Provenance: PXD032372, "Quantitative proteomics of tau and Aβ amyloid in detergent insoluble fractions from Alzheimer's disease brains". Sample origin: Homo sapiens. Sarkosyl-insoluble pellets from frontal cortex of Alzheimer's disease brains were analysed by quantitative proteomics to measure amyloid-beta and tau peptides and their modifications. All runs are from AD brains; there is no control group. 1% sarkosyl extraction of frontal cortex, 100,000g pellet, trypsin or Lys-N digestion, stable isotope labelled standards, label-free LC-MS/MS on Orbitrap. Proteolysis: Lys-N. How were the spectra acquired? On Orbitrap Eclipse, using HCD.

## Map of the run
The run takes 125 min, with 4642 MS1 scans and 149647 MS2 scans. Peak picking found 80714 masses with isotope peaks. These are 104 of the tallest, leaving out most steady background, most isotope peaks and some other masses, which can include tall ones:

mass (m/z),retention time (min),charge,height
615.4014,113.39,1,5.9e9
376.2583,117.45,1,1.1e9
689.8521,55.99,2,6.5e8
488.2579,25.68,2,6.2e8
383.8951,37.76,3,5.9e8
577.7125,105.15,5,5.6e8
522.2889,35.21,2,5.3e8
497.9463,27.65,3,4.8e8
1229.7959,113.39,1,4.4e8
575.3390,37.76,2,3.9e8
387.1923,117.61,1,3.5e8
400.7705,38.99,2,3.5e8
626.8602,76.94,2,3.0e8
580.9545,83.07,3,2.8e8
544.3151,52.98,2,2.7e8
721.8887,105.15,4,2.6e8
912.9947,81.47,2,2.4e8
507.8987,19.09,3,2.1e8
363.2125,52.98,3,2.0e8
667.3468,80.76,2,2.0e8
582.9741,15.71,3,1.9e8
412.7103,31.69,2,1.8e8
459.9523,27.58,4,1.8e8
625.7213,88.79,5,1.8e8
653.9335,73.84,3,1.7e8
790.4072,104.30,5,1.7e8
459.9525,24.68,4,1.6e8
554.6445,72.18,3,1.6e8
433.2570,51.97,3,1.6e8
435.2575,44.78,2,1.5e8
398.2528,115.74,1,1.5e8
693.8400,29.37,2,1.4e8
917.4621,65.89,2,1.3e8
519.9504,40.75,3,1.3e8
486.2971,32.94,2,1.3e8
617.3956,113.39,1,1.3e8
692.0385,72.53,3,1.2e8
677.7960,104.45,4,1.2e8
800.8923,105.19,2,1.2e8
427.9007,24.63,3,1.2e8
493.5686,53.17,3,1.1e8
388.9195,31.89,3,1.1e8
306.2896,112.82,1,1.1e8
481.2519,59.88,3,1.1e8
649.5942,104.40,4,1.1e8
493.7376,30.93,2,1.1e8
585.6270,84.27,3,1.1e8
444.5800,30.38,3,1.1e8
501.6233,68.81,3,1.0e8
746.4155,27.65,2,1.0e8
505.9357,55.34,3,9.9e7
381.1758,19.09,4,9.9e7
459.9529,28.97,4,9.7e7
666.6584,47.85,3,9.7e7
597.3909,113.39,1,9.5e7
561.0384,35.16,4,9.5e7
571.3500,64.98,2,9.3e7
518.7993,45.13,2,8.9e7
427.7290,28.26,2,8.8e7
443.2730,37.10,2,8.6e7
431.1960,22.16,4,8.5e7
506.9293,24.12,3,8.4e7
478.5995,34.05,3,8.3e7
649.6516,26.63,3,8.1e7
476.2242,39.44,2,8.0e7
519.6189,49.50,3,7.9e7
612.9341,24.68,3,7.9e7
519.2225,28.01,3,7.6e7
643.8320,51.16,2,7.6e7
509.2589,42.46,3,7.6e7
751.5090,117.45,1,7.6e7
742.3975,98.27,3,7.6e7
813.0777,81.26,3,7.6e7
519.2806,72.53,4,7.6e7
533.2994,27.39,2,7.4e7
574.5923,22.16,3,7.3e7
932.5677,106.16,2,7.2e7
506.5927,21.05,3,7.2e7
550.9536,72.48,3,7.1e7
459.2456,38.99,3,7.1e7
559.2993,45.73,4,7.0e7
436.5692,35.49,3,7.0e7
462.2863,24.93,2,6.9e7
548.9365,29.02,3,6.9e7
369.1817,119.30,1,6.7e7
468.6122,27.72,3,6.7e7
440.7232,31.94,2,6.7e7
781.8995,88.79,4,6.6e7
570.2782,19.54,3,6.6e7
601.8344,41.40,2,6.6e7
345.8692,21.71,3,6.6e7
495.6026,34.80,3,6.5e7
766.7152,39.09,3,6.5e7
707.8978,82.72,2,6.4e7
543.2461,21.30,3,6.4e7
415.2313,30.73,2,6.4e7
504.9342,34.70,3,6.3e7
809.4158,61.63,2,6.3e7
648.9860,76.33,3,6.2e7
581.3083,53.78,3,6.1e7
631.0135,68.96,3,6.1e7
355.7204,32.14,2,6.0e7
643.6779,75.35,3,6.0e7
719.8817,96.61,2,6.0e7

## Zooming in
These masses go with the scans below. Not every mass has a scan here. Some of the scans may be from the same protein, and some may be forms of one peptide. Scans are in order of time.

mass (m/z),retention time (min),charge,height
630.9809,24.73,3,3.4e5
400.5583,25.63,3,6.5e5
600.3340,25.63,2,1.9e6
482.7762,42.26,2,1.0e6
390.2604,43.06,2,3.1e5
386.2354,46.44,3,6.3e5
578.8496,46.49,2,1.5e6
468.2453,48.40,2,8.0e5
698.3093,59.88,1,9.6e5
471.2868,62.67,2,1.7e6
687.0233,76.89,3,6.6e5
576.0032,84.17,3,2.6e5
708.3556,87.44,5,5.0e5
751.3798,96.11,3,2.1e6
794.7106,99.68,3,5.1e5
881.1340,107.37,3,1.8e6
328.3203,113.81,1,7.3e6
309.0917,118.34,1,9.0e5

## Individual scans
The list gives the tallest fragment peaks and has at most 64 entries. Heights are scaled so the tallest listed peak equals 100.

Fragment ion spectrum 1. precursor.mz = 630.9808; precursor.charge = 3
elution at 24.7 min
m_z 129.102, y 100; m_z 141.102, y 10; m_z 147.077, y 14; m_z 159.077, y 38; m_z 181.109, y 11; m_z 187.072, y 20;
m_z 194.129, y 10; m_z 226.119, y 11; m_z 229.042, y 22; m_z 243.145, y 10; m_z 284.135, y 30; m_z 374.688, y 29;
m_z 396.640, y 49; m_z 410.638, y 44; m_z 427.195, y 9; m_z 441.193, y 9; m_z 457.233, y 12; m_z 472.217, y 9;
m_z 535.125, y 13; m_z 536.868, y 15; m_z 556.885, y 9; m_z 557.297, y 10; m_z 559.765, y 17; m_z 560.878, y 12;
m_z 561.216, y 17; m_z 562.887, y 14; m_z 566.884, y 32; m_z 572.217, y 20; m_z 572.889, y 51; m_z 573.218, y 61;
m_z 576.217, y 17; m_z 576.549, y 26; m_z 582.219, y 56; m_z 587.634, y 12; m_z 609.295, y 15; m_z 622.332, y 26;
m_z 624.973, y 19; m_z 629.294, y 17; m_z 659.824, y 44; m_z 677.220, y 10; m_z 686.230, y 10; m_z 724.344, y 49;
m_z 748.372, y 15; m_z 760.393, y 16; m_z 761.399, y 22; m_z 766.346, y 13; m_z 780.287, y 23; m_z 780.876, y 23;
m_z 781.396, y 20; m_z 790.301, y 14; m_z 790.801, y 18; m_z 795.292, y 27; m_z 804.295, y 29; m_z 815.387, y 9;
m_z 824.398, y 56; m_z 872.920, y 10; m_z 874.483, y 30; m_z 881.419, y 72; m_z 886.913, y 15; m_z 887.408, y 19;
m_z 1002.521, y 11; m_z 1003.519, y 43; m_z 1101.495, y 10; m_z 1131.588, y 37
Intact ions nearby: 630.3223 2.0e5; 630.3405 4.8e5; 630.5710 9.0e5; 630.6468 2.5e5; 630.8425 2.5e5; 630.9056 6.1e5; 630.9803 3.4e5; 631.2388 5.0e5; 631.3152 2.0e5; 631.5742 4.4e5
Sequence: KNSLETVGTPDSGRGRSE at M+1 [strong, 90%]
Peak annotations: 748.37 -> y7 | 374.69 -> y7++ | 559.77 -> y11++ | 609.30 -> y12++ | 659.82 -> y13++ | 724.34 -> y14++ | 780.88 -> y15++ | 824.40 -> y16++ | 881.42 -> y17++ | 243.15 -> b2 | 472.22 -> y9-NH3++ | 1101.50 -> y11-NH3 | 815.39 -> y16-H2O++ | 872.92 -> y17-NH3++ | 226.12 -> b2-NH3 | 457.23 -> b9-NH3++ | 624.97 -> parent-NH3+++

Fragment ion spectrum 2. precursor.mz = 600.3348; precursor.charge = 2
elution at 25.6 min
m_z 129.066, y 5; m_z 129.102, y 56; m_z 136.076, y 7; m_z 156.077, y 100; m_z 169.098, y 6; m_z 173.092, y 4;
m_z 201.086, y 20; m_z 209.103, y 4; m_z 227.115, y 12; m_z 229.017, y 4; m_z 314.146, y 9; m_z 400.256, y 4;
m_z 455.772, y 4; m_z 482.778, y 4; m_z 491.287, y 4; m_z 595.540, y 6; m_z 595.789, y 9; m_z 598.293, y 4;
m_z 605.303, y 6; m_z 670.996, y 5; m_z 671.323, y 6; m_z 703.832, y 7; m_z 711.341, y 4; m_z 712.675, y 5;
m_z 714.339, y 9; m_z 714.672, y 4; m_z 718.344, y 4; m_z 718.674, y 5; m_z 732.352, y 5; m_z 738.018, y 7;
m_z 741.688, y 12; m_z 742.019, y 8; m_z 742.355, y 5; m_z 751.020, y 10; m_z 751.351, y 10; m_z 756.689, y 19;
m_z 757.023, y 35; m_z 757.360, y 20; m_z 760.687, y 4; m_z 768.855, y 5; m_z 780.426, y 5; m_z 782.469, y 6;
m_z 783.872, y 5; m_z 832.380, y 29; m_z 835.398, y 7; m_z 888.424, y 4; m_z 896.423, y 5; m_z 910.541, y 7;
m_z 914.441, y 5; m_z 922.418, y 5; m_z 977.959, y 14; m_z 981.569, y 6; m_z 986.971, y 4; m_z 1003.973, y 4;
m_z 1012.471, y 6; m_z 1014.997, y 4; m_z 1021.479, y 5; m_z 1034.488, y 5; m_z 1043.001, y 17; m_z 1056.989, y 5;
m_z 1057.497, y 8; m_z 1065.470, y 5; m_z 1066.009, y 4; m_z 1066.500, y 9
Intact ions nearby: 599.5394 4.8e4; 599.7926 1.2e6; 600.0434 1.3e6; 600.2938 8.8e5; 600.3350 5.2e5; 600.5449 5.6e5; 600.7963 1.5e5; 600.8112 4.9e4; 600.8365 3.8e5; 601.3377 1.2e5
Sequence: KVKSPELQAEA [strong, 90%]
Peak annotations: 757.36 -> y7 | 782.47 -> b7 | 910.54 -> b8 | 455.77 -> b8++ | 981.57 -> b9 | 491.29 -> b9++ | 201.09 -> y2-H2O | 482.78 -> b9-NH3++

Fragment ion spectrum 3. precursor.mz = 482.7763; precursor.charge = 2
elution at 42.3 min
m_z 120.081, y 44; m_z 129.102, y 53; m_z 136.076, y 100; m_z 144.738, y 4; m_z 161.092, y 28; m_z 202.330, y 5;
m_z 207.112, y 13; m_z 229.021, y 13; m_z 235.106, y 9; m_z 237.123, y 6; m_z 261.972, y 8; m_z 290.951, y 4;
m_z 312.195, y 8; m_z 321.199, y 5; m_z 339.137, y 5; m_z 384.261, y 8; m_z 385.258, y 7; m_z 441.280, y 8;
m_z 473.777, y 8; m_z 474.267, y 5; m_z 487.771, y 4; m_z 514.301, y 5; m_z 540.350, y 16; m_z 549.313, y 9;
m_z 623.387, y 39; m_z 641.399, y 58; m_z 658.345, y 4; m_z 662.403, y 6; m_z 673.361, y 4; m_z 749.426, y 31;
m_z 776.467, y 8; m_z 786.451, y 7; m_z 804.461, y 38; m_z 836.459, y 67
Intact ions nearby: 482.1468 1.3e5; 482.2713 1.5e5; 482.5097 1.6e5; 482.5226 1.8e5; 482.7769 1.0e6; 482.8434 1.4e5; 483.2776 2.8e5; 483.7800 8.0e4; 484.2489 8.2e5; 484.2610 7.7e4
Sequence: KALAGVTYAA [very strong, 99%]
Peak annotations: 161.09 -> y2 | 836.46 -> y9 | 384.26 -> b4 | 441.28 -> b5 | 540.35 -> b6 | 641.40 -> b7 | 321.20 -> b7++ | 804.46 -> b8 | 623.39 -> b7-H2O | 312.20 -> b7-H2O++ | 786.45 -> b8-H2O | 776.47 -> a8 | 473.78 -> parent-H2O++ | 474.27 -> parent-NH3++ | 207.11 -> int YA-CO | 235.11 -> int YA | 136.08 -> imm Y

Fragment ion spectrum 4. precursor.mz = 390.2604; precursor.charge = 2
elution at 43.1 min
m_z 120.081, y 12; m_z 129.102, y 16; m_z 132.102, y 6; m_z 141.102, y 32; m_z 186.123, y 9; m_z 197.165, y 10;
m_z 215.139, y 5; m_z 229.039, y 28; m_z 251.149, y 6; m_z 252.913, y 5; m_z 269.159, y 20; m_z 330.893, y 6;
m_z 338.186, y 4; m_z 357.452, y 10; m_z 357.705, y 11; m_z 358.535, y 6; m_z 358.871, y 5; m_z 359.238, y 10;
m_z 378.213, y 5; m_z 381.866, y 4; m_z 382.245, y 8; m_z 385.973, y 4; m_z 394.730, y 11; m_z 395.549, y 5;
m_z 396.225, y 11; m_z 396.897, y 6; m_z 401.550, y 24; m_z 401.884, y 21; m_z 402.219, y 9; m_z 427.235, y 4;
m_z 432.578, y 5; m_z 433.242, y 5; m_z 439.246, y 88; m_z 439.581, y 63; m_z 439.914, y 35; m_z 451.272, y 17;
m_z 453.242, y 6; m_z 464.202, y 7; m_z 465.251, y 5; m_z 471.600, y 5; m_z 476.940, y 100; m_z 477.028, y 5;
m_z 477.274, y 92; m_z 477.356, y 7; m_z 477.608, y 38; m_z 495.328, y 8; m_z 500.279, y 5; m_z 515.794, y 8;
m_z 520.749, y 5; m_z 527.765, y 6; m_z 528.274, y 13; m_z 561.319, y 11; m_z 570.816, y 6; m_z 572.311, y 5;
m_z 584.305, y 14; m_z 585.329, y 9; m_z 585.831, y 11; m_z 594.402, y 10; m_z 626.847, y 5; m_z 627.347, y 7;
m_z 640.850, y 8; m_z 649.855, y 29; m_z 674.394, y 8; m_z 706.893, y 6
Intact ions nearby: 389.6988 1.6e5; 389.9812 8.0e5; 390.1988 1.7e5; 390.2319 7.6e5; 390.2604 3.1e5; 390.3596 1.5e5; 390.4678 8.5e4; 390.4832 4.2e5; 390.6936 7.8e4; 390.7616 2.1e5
Sequence: KVGILHL [very weak, 25%]; GVKILHI [very weak, 15%]
More than one peptide fits the precursor and some of the fragments.
Peak annotations (best match): 132.10 -> y1 | 269.16 -> y2 | 382.25 -> y3 | 495.33 -> y4 | 251.15 -> y2-H2O

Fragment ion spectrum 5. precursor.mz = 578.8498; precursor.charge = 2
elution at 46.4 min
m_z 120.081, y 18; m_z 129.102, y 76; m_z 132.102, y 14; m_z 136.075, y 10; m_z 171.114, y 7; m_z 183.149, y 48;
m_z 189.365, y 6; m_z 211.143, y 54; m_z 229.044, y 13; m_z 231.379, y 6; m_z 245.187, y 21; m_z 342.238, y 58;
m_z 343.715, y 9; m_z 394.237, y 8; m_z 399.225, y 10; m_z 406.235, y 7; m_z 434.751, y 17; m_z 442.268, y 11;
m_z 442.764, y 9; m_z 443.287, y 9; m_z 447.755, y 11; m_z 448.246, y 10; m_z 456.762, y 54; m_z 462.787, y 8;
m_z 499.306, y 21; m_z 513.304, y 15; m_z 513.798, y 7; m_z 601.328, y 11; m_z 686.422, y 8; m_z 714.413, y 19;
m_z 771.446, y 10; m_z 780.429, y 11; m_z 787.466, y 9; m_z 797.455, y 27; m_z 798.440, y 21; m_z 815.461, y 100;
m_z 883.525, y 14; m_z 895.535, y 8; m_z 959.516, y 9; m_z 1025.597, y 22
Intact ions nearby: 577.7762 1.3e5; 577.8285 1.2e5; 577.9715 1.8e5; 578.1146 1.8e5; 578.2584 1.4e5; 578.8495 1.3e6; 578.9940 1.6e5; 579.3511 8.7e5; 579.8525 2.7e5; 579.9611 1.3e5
Sequence: KSKEQLTPLI [very strong, 99%]
Peak annotations: 132.10 -> y1 | 245.19 -> y2 | 342.24 -> y3 | 443.29 -> y4 | 601.33 -> b5 | 714.41 -> b6 | 815.46 -> b7 | 456.76 -> b8++ | 1025.60 -> b9 | 513.30 -> b9++ | 797.46 -> b7-H2O | 798.44 -> b7-NH3 | 399.23 -> b7-H2O++ | 447.76 -> b8-H2O++ | 448.25 -> b8-NH3++ | 686.42 -> a6 | 787.47 -> a7 | 183.15 -> int PL-CO | 211.14 -> int PL

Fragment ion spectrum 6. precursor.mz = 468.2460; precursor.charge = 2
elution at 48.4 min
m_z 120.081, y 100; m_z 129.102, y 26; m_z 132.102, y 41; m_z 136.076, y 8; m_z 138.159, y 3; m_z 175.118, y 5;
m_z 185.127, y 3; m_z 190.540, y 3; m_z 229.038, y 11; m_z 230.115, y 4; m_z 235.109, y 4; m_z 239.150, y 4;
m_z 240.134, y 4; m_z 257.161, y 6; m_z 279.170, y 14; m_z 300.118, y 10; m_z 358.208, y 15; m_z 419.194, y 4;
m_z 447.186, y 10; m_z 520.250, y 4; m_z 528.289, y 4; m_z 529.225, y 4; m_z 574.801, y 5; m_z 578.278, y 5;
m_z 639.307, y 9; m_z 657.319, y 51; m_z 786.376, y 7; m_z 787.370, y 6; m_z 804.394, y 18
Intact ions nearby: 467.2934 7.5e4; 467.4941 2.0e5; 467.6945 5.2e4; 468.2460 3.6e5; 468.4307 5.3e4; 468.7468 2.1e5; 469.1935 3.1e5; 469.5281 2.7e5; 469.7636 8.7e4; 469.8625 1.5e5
Sequence: KQTPSDFL [strong, 90%]
Peak annotations: 132.10 -> y1 | 279.17 -> y2 | 578.28 -> y5 | 257.16 -> b2 | 358.21 -> b3 | 657.32 -> b6 | 804.39 -> b7 | 239.15 -> b2-H2O | 240.13 -> b2-NH3 | 639.31 -> b6-H2O | 786.38 -> b7-H2O | 230.12 -> int QT | 300.12 -> int PSD | 447.19 -> int PSDF | 120.08 -> imm F

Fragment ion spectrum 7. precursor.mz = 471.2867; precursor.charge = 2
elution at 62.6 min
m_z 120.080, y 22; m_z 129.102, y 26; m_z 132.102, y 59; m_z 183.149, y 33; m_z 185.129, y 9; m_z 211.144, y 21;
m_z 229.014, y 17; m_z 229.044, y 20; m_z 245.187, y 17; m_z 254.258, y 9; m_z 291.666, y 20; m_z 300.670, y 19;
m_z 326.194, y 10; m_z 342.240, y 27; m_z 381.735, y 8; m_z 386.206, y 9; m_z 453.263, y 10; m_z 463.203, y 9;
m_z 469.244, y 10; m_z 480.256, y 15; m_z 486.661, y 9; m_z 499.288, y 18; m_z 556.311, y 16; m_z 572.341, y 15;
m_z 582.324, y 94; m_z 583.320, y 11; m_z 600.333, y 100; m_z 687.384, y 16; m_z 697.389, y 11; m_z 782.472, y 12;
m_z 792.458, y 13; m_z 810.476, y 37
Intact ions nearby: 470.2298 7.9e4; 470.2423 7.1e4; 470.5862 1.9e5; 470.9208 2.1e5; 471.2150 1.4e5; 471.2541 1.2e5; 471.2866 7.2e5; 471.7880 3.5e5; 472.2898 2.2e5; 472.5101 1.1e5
Relative to scan 5, this peptide measures about 215.13 Da lighter. Recurring here: that scan's y1, y2 and y3. Shifted by that mass: that scan's b5 to 386.21 (b3 here), b6 to 499.29 (b4 here), b7 to 600.33 (b5 here), b9 to 810.48 (b7 here).
Sequence: KEQLTPLI [very strong, 99%]
Peak annotations: 132.10 -> y1 | 245.19 -> y2 | 342.24 -> y3 | 386.21 -> b3 | 499.29 -> b4 | 600.33 -> b5 | 300.67 -> b5++ | 697.39 -> b6 | 810.48 -> b7 | 582.32 -> b5-H2O | 291.67 -> b5-H2O++ | 792.46 -> b7-H2O | 572.34 -> a5 | 183.15 -> int PL-CO | 211.14 -> int PL

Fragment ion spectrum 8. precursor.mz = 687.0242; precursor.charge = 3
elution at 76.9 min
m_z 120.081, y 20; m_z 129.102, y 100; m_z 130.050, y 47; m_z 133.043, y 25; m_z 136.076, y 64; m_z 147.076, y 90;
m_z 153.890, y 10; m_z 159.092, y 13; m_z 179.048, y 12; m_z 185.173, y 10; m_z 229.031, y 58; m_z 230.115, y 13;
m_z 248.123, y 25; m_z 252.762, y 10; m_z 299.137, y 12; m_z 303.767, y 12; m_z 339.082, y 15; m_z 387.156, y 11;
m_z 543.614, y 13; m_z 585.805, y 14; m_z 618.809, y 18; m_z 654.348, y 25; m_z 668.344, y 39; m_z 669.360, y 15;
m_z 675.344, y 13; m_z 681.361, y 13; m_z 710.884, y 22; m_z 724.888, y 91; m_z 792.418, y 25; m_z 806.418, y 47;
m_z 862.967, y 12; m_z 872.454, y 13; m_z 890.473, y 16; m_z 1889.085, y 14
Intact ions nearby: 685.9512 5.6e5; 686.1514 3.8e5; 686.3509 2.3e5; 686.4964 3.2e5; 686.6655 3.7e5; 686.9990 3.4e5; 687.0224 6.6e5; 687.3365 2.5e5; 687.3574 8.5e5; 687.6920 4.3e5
Sequence: KYGDAFIRGNNVLYISTQ [strong, 90%]
Peak annotations: 147.08 -> y1 | 248.12 -> y2 | 618.81 -> b11++ | 668.34 -> b12++ | 724.89 -> b13++ | 806.42 -> b14++ | 862.97 -> b15++ | 130.05 -> y1-NH3 | 230.12 -> y2-H2O | 120.08 -> imm F | 136.08 -> imm Y

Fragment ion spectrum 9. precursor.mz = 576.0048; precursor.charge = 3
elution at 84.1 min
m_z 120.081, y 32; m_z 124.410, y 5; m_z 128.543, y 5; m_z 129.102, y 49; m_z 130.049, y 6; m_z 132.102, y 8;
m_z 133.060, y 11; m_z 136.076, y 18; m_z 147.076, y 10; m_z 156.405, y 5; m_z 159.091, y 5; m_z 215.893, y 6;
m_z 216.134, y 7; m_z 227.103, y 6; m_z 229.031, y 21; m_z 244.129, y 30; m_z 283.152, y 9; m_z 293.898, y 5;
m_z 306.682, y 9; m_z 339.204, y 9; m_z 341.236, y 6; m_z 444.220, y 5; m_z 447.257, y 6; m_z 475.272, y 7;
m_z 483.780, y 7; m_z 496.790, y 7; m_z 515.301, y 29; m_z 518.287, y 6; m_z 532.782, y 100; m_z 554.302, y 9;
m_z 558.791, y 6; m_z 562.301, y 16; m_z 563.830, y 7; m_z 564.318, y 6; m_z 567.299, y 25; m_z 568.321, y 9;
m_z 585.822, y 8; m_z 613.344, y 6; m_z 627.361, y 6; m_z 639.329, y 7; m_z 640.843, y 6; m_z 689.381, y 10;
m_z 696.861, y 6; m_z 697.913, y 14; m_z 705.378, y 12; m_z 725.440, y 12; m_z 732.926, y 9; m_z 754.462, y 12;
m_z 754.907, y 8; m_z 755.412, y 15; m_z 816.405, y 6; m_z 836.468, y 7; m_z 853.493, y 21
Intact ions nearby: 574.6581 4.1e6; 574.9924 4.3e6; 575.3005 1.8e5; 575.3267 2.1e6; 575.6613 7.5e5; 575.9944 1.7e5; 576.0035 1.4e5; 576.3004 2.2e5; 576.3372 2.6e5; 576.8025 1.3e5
Sequence: KC[+57.0215]LLPLQLALESKNV [strong, 90%]
Peak annotations: 447.26 -> y4 | 689.38 -> y6 | 515.30 -> b4 | 306.68 -> b5++ | 725.44 -> b6 | 853.49 -> b7 | 836.47 -> b7-NH3 | 475.27 -> b8-NH3++

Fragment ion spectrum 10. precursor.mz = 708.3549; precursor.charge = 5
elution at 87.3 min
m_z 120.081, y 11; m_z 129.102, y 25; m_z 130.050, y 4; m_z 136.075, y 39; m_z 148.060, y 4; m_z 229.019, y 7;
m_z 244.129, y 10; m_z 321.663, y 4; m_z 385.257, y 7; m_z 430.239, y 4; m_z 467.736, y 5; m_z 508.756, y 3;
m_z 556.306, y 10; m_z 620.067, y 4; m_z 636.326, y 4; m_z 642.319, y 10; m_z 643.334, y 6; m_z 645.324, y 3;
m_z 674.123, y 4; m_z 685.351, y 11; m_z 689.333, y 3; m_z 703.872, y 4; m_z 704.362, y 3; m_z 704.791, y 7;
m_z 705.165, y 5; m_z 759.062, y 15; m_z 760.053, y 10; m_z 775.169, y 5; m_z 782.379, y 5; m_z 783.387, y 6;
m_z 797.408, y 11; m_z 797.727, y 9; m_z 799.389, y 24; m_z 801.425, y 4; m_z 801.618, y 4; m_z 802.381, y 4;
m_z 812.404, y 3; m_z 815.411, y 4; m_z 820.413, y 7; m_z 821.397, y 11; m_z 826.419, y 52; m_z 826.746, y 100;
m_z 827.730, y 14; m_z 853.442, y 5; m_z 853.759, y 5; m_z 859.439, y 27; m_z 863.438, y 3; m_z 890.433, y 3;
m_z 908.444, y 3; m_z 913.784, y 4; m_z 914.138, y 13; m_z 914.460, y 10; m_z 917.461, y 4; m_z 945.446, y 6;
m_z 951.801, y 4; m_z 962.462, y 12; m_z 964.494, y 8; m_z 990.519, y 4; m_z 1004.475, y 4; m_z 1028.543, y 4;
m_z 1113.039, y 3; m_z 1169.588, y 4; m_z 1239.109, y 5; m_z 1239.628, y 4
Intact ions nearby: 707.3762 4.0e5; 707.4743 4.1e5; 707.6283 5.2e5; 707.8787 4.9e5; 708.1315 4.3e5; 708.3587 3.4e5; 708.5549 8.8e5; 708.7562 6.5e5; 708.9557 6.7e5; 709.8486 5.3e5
Sequence: KQGELENYVSDGYKTALTEERRRFC[+57.0215]FLVE [strong, 90%]
Peak annotations: 148.06 -> y1 | 821.40 -> y12++ | 759.06 -> y18+++ | 797.41 -> y19+++ | 1239.11 -> y20++ | 826.42 -> y20+++ | 859.44 -> y21+++ | 913.78 -> y22+++ | 951.80 -> y23+++ | 556.31 -> b5 | 685.35 -> b6 | 799.39 -> b7 | 962.46 -> b8 | 130.05 -> y1-H2O | 812.40 -> y12-H2O++ | 120.08 -> b2-H2O++ | 782.38 -> b7-NH3 | 945.45 -> b8-NH3 | 136.08 -> imm Y

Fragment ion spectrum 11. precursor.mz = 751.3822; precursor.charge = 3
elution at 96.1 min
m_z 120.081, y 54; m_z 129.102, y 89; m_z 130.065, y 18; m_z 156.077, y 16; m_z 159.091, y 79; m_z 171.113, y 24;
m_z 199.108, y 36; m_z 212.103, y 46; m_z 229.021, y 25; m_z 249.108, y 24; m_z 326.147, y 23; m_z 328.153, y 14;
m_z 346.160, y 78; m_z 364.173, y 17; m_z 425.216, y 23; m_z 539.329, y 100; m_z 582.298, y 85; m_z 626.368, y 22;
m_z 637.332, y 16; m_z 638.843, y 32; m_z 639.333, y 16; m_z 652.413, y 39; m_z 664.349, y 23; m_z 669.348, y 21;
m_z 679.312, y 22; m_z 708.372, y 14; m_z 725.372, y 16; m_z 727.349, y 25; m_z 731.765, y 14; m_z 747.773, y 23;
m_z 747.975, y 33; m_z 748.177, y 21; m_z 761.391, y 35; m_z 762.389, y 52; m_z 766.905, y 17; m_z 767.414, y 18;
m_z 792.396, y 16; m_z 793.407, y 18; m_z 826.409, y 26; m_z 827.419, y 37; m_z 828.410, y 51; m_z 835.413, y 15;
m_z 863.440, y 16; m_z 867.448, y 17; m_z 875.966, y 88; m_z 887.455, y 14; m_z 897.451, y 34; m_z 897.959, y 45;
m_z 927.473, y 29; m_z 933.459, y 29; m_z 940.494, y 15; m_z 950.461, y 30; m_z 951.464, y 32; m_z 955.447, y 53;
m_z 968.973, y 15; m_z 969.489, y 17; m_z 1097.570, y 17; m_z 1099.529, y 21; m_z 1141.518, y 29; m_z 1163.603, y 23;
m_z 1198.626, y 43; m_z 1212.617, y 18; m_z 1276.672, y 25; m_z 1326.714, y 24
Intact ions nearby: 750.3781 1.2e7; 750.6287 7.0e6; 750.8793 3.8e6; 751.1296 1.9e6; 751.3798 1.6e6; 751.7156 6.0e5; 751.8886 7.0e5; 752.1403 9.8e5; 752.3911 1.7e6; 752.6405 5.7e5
Sequence: KRNLNPIFNESFAFDIPTE [weak, 60%]
Peak annotations: 249.11 -> y2 | 346.16 -> y3 | 626.37 -> b5 | 897.45 -> b15++ | 328.15 -> y3-H2O | 120.08 -> imm F | 897.96 -> b15++ M+1
Further peaks fit a co-eluting peptide: KNSSYFVEWIPNNVKTAVC[+57.0215]DIPPRGL [z=4] - 539.33 -> y5 | 652.41 -> y6 | 826.41 -> b7 | 927.47 -> y8 | 955.45 -> b8 | 1097.57 -> y10 | 1198.63 -> y11 | 1326.71 -> y12

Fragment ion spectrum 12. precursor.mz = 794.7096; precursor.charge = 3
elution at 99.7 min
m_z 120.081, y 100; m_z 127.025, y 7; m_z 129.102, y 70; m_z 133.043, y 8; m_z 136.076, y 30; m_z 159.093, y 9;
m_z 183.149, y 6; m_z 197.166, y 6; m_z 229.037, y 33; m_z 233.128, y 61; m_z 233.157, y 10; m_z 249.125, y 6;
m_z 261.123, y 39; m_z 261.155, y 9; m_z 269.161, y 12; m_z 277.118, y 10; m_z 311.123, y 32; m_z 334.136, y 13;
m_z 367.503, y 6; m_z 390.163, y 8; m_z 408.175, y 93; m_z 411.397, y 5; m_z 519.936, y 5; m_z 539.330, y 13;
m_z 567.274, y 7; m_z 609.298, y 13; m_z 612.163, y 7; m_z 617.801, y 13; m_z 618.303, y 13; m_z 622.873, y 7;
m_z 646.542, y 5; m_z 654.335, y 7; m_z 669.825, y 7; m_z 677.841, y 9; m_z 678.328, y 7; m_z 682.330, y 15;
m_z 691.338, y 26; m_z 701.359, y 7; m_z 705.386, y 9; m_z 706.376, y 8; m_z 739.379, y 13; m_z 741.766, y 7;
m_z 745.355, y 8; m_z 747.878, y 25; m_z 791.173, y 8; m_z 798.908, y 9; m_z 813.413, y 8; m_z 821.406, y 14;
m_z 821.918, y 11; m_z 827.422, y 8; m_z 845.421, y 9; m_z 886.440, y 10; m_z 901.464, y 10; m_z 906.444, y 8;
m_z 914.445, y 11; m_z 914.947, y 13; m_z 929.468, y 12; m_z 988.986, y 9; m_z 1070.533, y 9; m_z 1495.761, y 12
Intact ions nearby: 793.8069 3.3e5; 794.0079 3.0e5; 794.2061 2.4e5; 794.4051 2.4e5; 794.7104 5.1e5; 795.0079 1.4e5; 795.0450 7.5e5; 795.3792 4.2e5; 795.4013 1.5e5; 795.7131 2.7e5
Sequence: KNLNPHWNETFLFEGFPYE [strong, 90%]
Peak annotations: 311.12 -> y2 | 408.18 -> y3 | 567.27 -> b9++ | 617.80 -> b10++ | 691.34 -> b11++ | 747.88 -> b12++ | 821.41 -> b13++ | 914.45 -> b15++ | 390.16 -> y3-H2O | 682.33 -> b11-H2O++ | 233.13 -> int PY-CO | 249.13 -> int TF | 261.12 -> int PY | 277.12 -> int FE | 120.08 -> imm F | 136.08 -> imm Y | 159.09 -> imm W | 618.30 -> b10++ M+1 | 914.95 -> b15++ M+1

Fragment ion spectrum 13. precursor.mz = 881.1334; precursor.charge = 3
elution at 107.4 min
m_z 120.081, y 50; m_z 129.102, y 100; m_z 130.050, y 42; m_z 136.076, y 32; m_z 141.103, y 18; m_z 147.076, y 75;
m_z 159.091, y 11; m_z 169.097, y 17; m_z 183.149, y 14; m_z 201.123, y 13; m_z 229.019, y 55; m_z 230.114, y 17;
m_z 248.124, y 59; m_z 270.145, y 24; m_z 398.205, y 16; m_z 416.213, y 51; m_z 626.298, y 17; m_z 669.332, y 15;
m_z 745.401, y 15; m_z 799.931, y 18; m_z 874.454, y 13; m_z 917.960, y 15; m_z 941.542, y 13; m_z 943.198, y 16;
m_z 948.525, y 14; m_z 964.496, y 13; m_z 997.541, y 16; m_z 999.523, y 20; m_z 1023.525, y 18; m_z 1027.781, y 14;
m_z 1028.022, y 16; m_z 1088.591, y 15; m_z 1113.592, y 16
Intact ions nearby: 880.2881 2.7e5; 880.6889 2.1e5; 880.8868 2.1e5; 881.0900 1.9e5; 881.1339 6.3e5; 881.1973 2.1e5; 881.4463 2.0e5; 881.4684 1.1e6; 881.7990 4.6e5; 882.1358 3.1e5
Sequence: KKAGTELVNFLSYFVELGTQPATQ [strong, 90%]
Peak annotations: 147.08 -> y1 | 248.12 -> y2 | 416.21 -> y4 | 129.10 -> b2++ | 941.54 -> b9 | 799.93 -> b14++ | 1113.59 -> b20++ | 130.05 -> y1-NH3 | 230.11 -> y2-H2O | 398.21 -> y4-H2O | 141.10 -> int PA-CO | 169.10 -> int PA | 201.12 -> int LS | 270.15 -> int PAT | 120.08 -> imm F | 136.08 -> imm Y

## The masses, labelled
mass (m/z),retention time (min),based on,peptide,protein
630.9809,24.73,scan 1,KNSLETVGTPDSGRGRSE at M+1,SYT7 (or a close relative)
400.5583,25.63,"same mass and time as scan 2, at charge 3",KVKSPELQAEA,APOA2
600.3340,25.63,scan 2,KVKSPELQAEA,APOA2
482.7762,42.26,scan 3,KALAGVTYAA,BAIAP2
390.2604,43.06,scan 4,KVGILHL (only a guess),-
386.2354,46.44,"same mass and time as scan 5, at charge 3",KSKEQLTPLI,APOA2
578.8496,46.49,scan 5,KSKEQLTPLI,APOA2
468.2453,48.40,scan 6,KQTPSDFL,LSM6
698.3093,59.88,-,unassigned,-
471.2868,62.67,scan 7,KEQLTPLI,APOA2
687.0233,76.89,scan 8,KYGDAFIRGNNVLYISTQ,LSM6
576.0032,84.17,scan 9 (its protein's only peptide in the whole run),KC[+57.0215]LLPLQLALESKNV,ARFGEF3 (rests on one peptide)
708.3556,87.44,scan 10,KQGELENYVSDGYKTALTEERRRFC[+57.0215]FLVE,BAIAP2
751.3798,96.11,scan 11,KRNLNPIFNESFAFDIPTE (uncertain),"SYT7 (or a close relative), if the peptide is right"
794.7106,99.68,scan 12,KNLNPHWNETFLFEGFPYE,SYT7 (or a close relative)
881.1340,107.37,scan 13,KKAGTELVNFLSYFVELGTQPATQ,APOA2
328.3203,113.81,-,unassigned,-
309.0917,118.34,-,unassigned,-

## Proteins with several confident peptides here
- Scans 1 and 12: 2 peptides of Isoform 2 of Synaptotagmin-7 (SYT7, O43581-2). These scans cover residues 50-67 and 269-287 of its 478 residues. Each could also come from a close relative. Scan 11 may belong here too.
- Scans 2, 5, 7 and 13: 4 peptides of Apolipoprotein A-II (APOA2, P02652). These scans cover residues 51-61 and 67-100 of its 100 residues.
- Scans 3 and 10: 2 peptides of BAR/IMD domain-containing adapter protein 2 (BAIAP2, Q9UQB8). These scans cover residues 40-49 and 171-199 of its 552 residues.
- Scans 6 and 8: 2 peptides of U6 snRNA-associated Sm-like protein LSm6 (LSM6, P62312). These scans cover residues 5-12 and 59-76 of its 80 residues.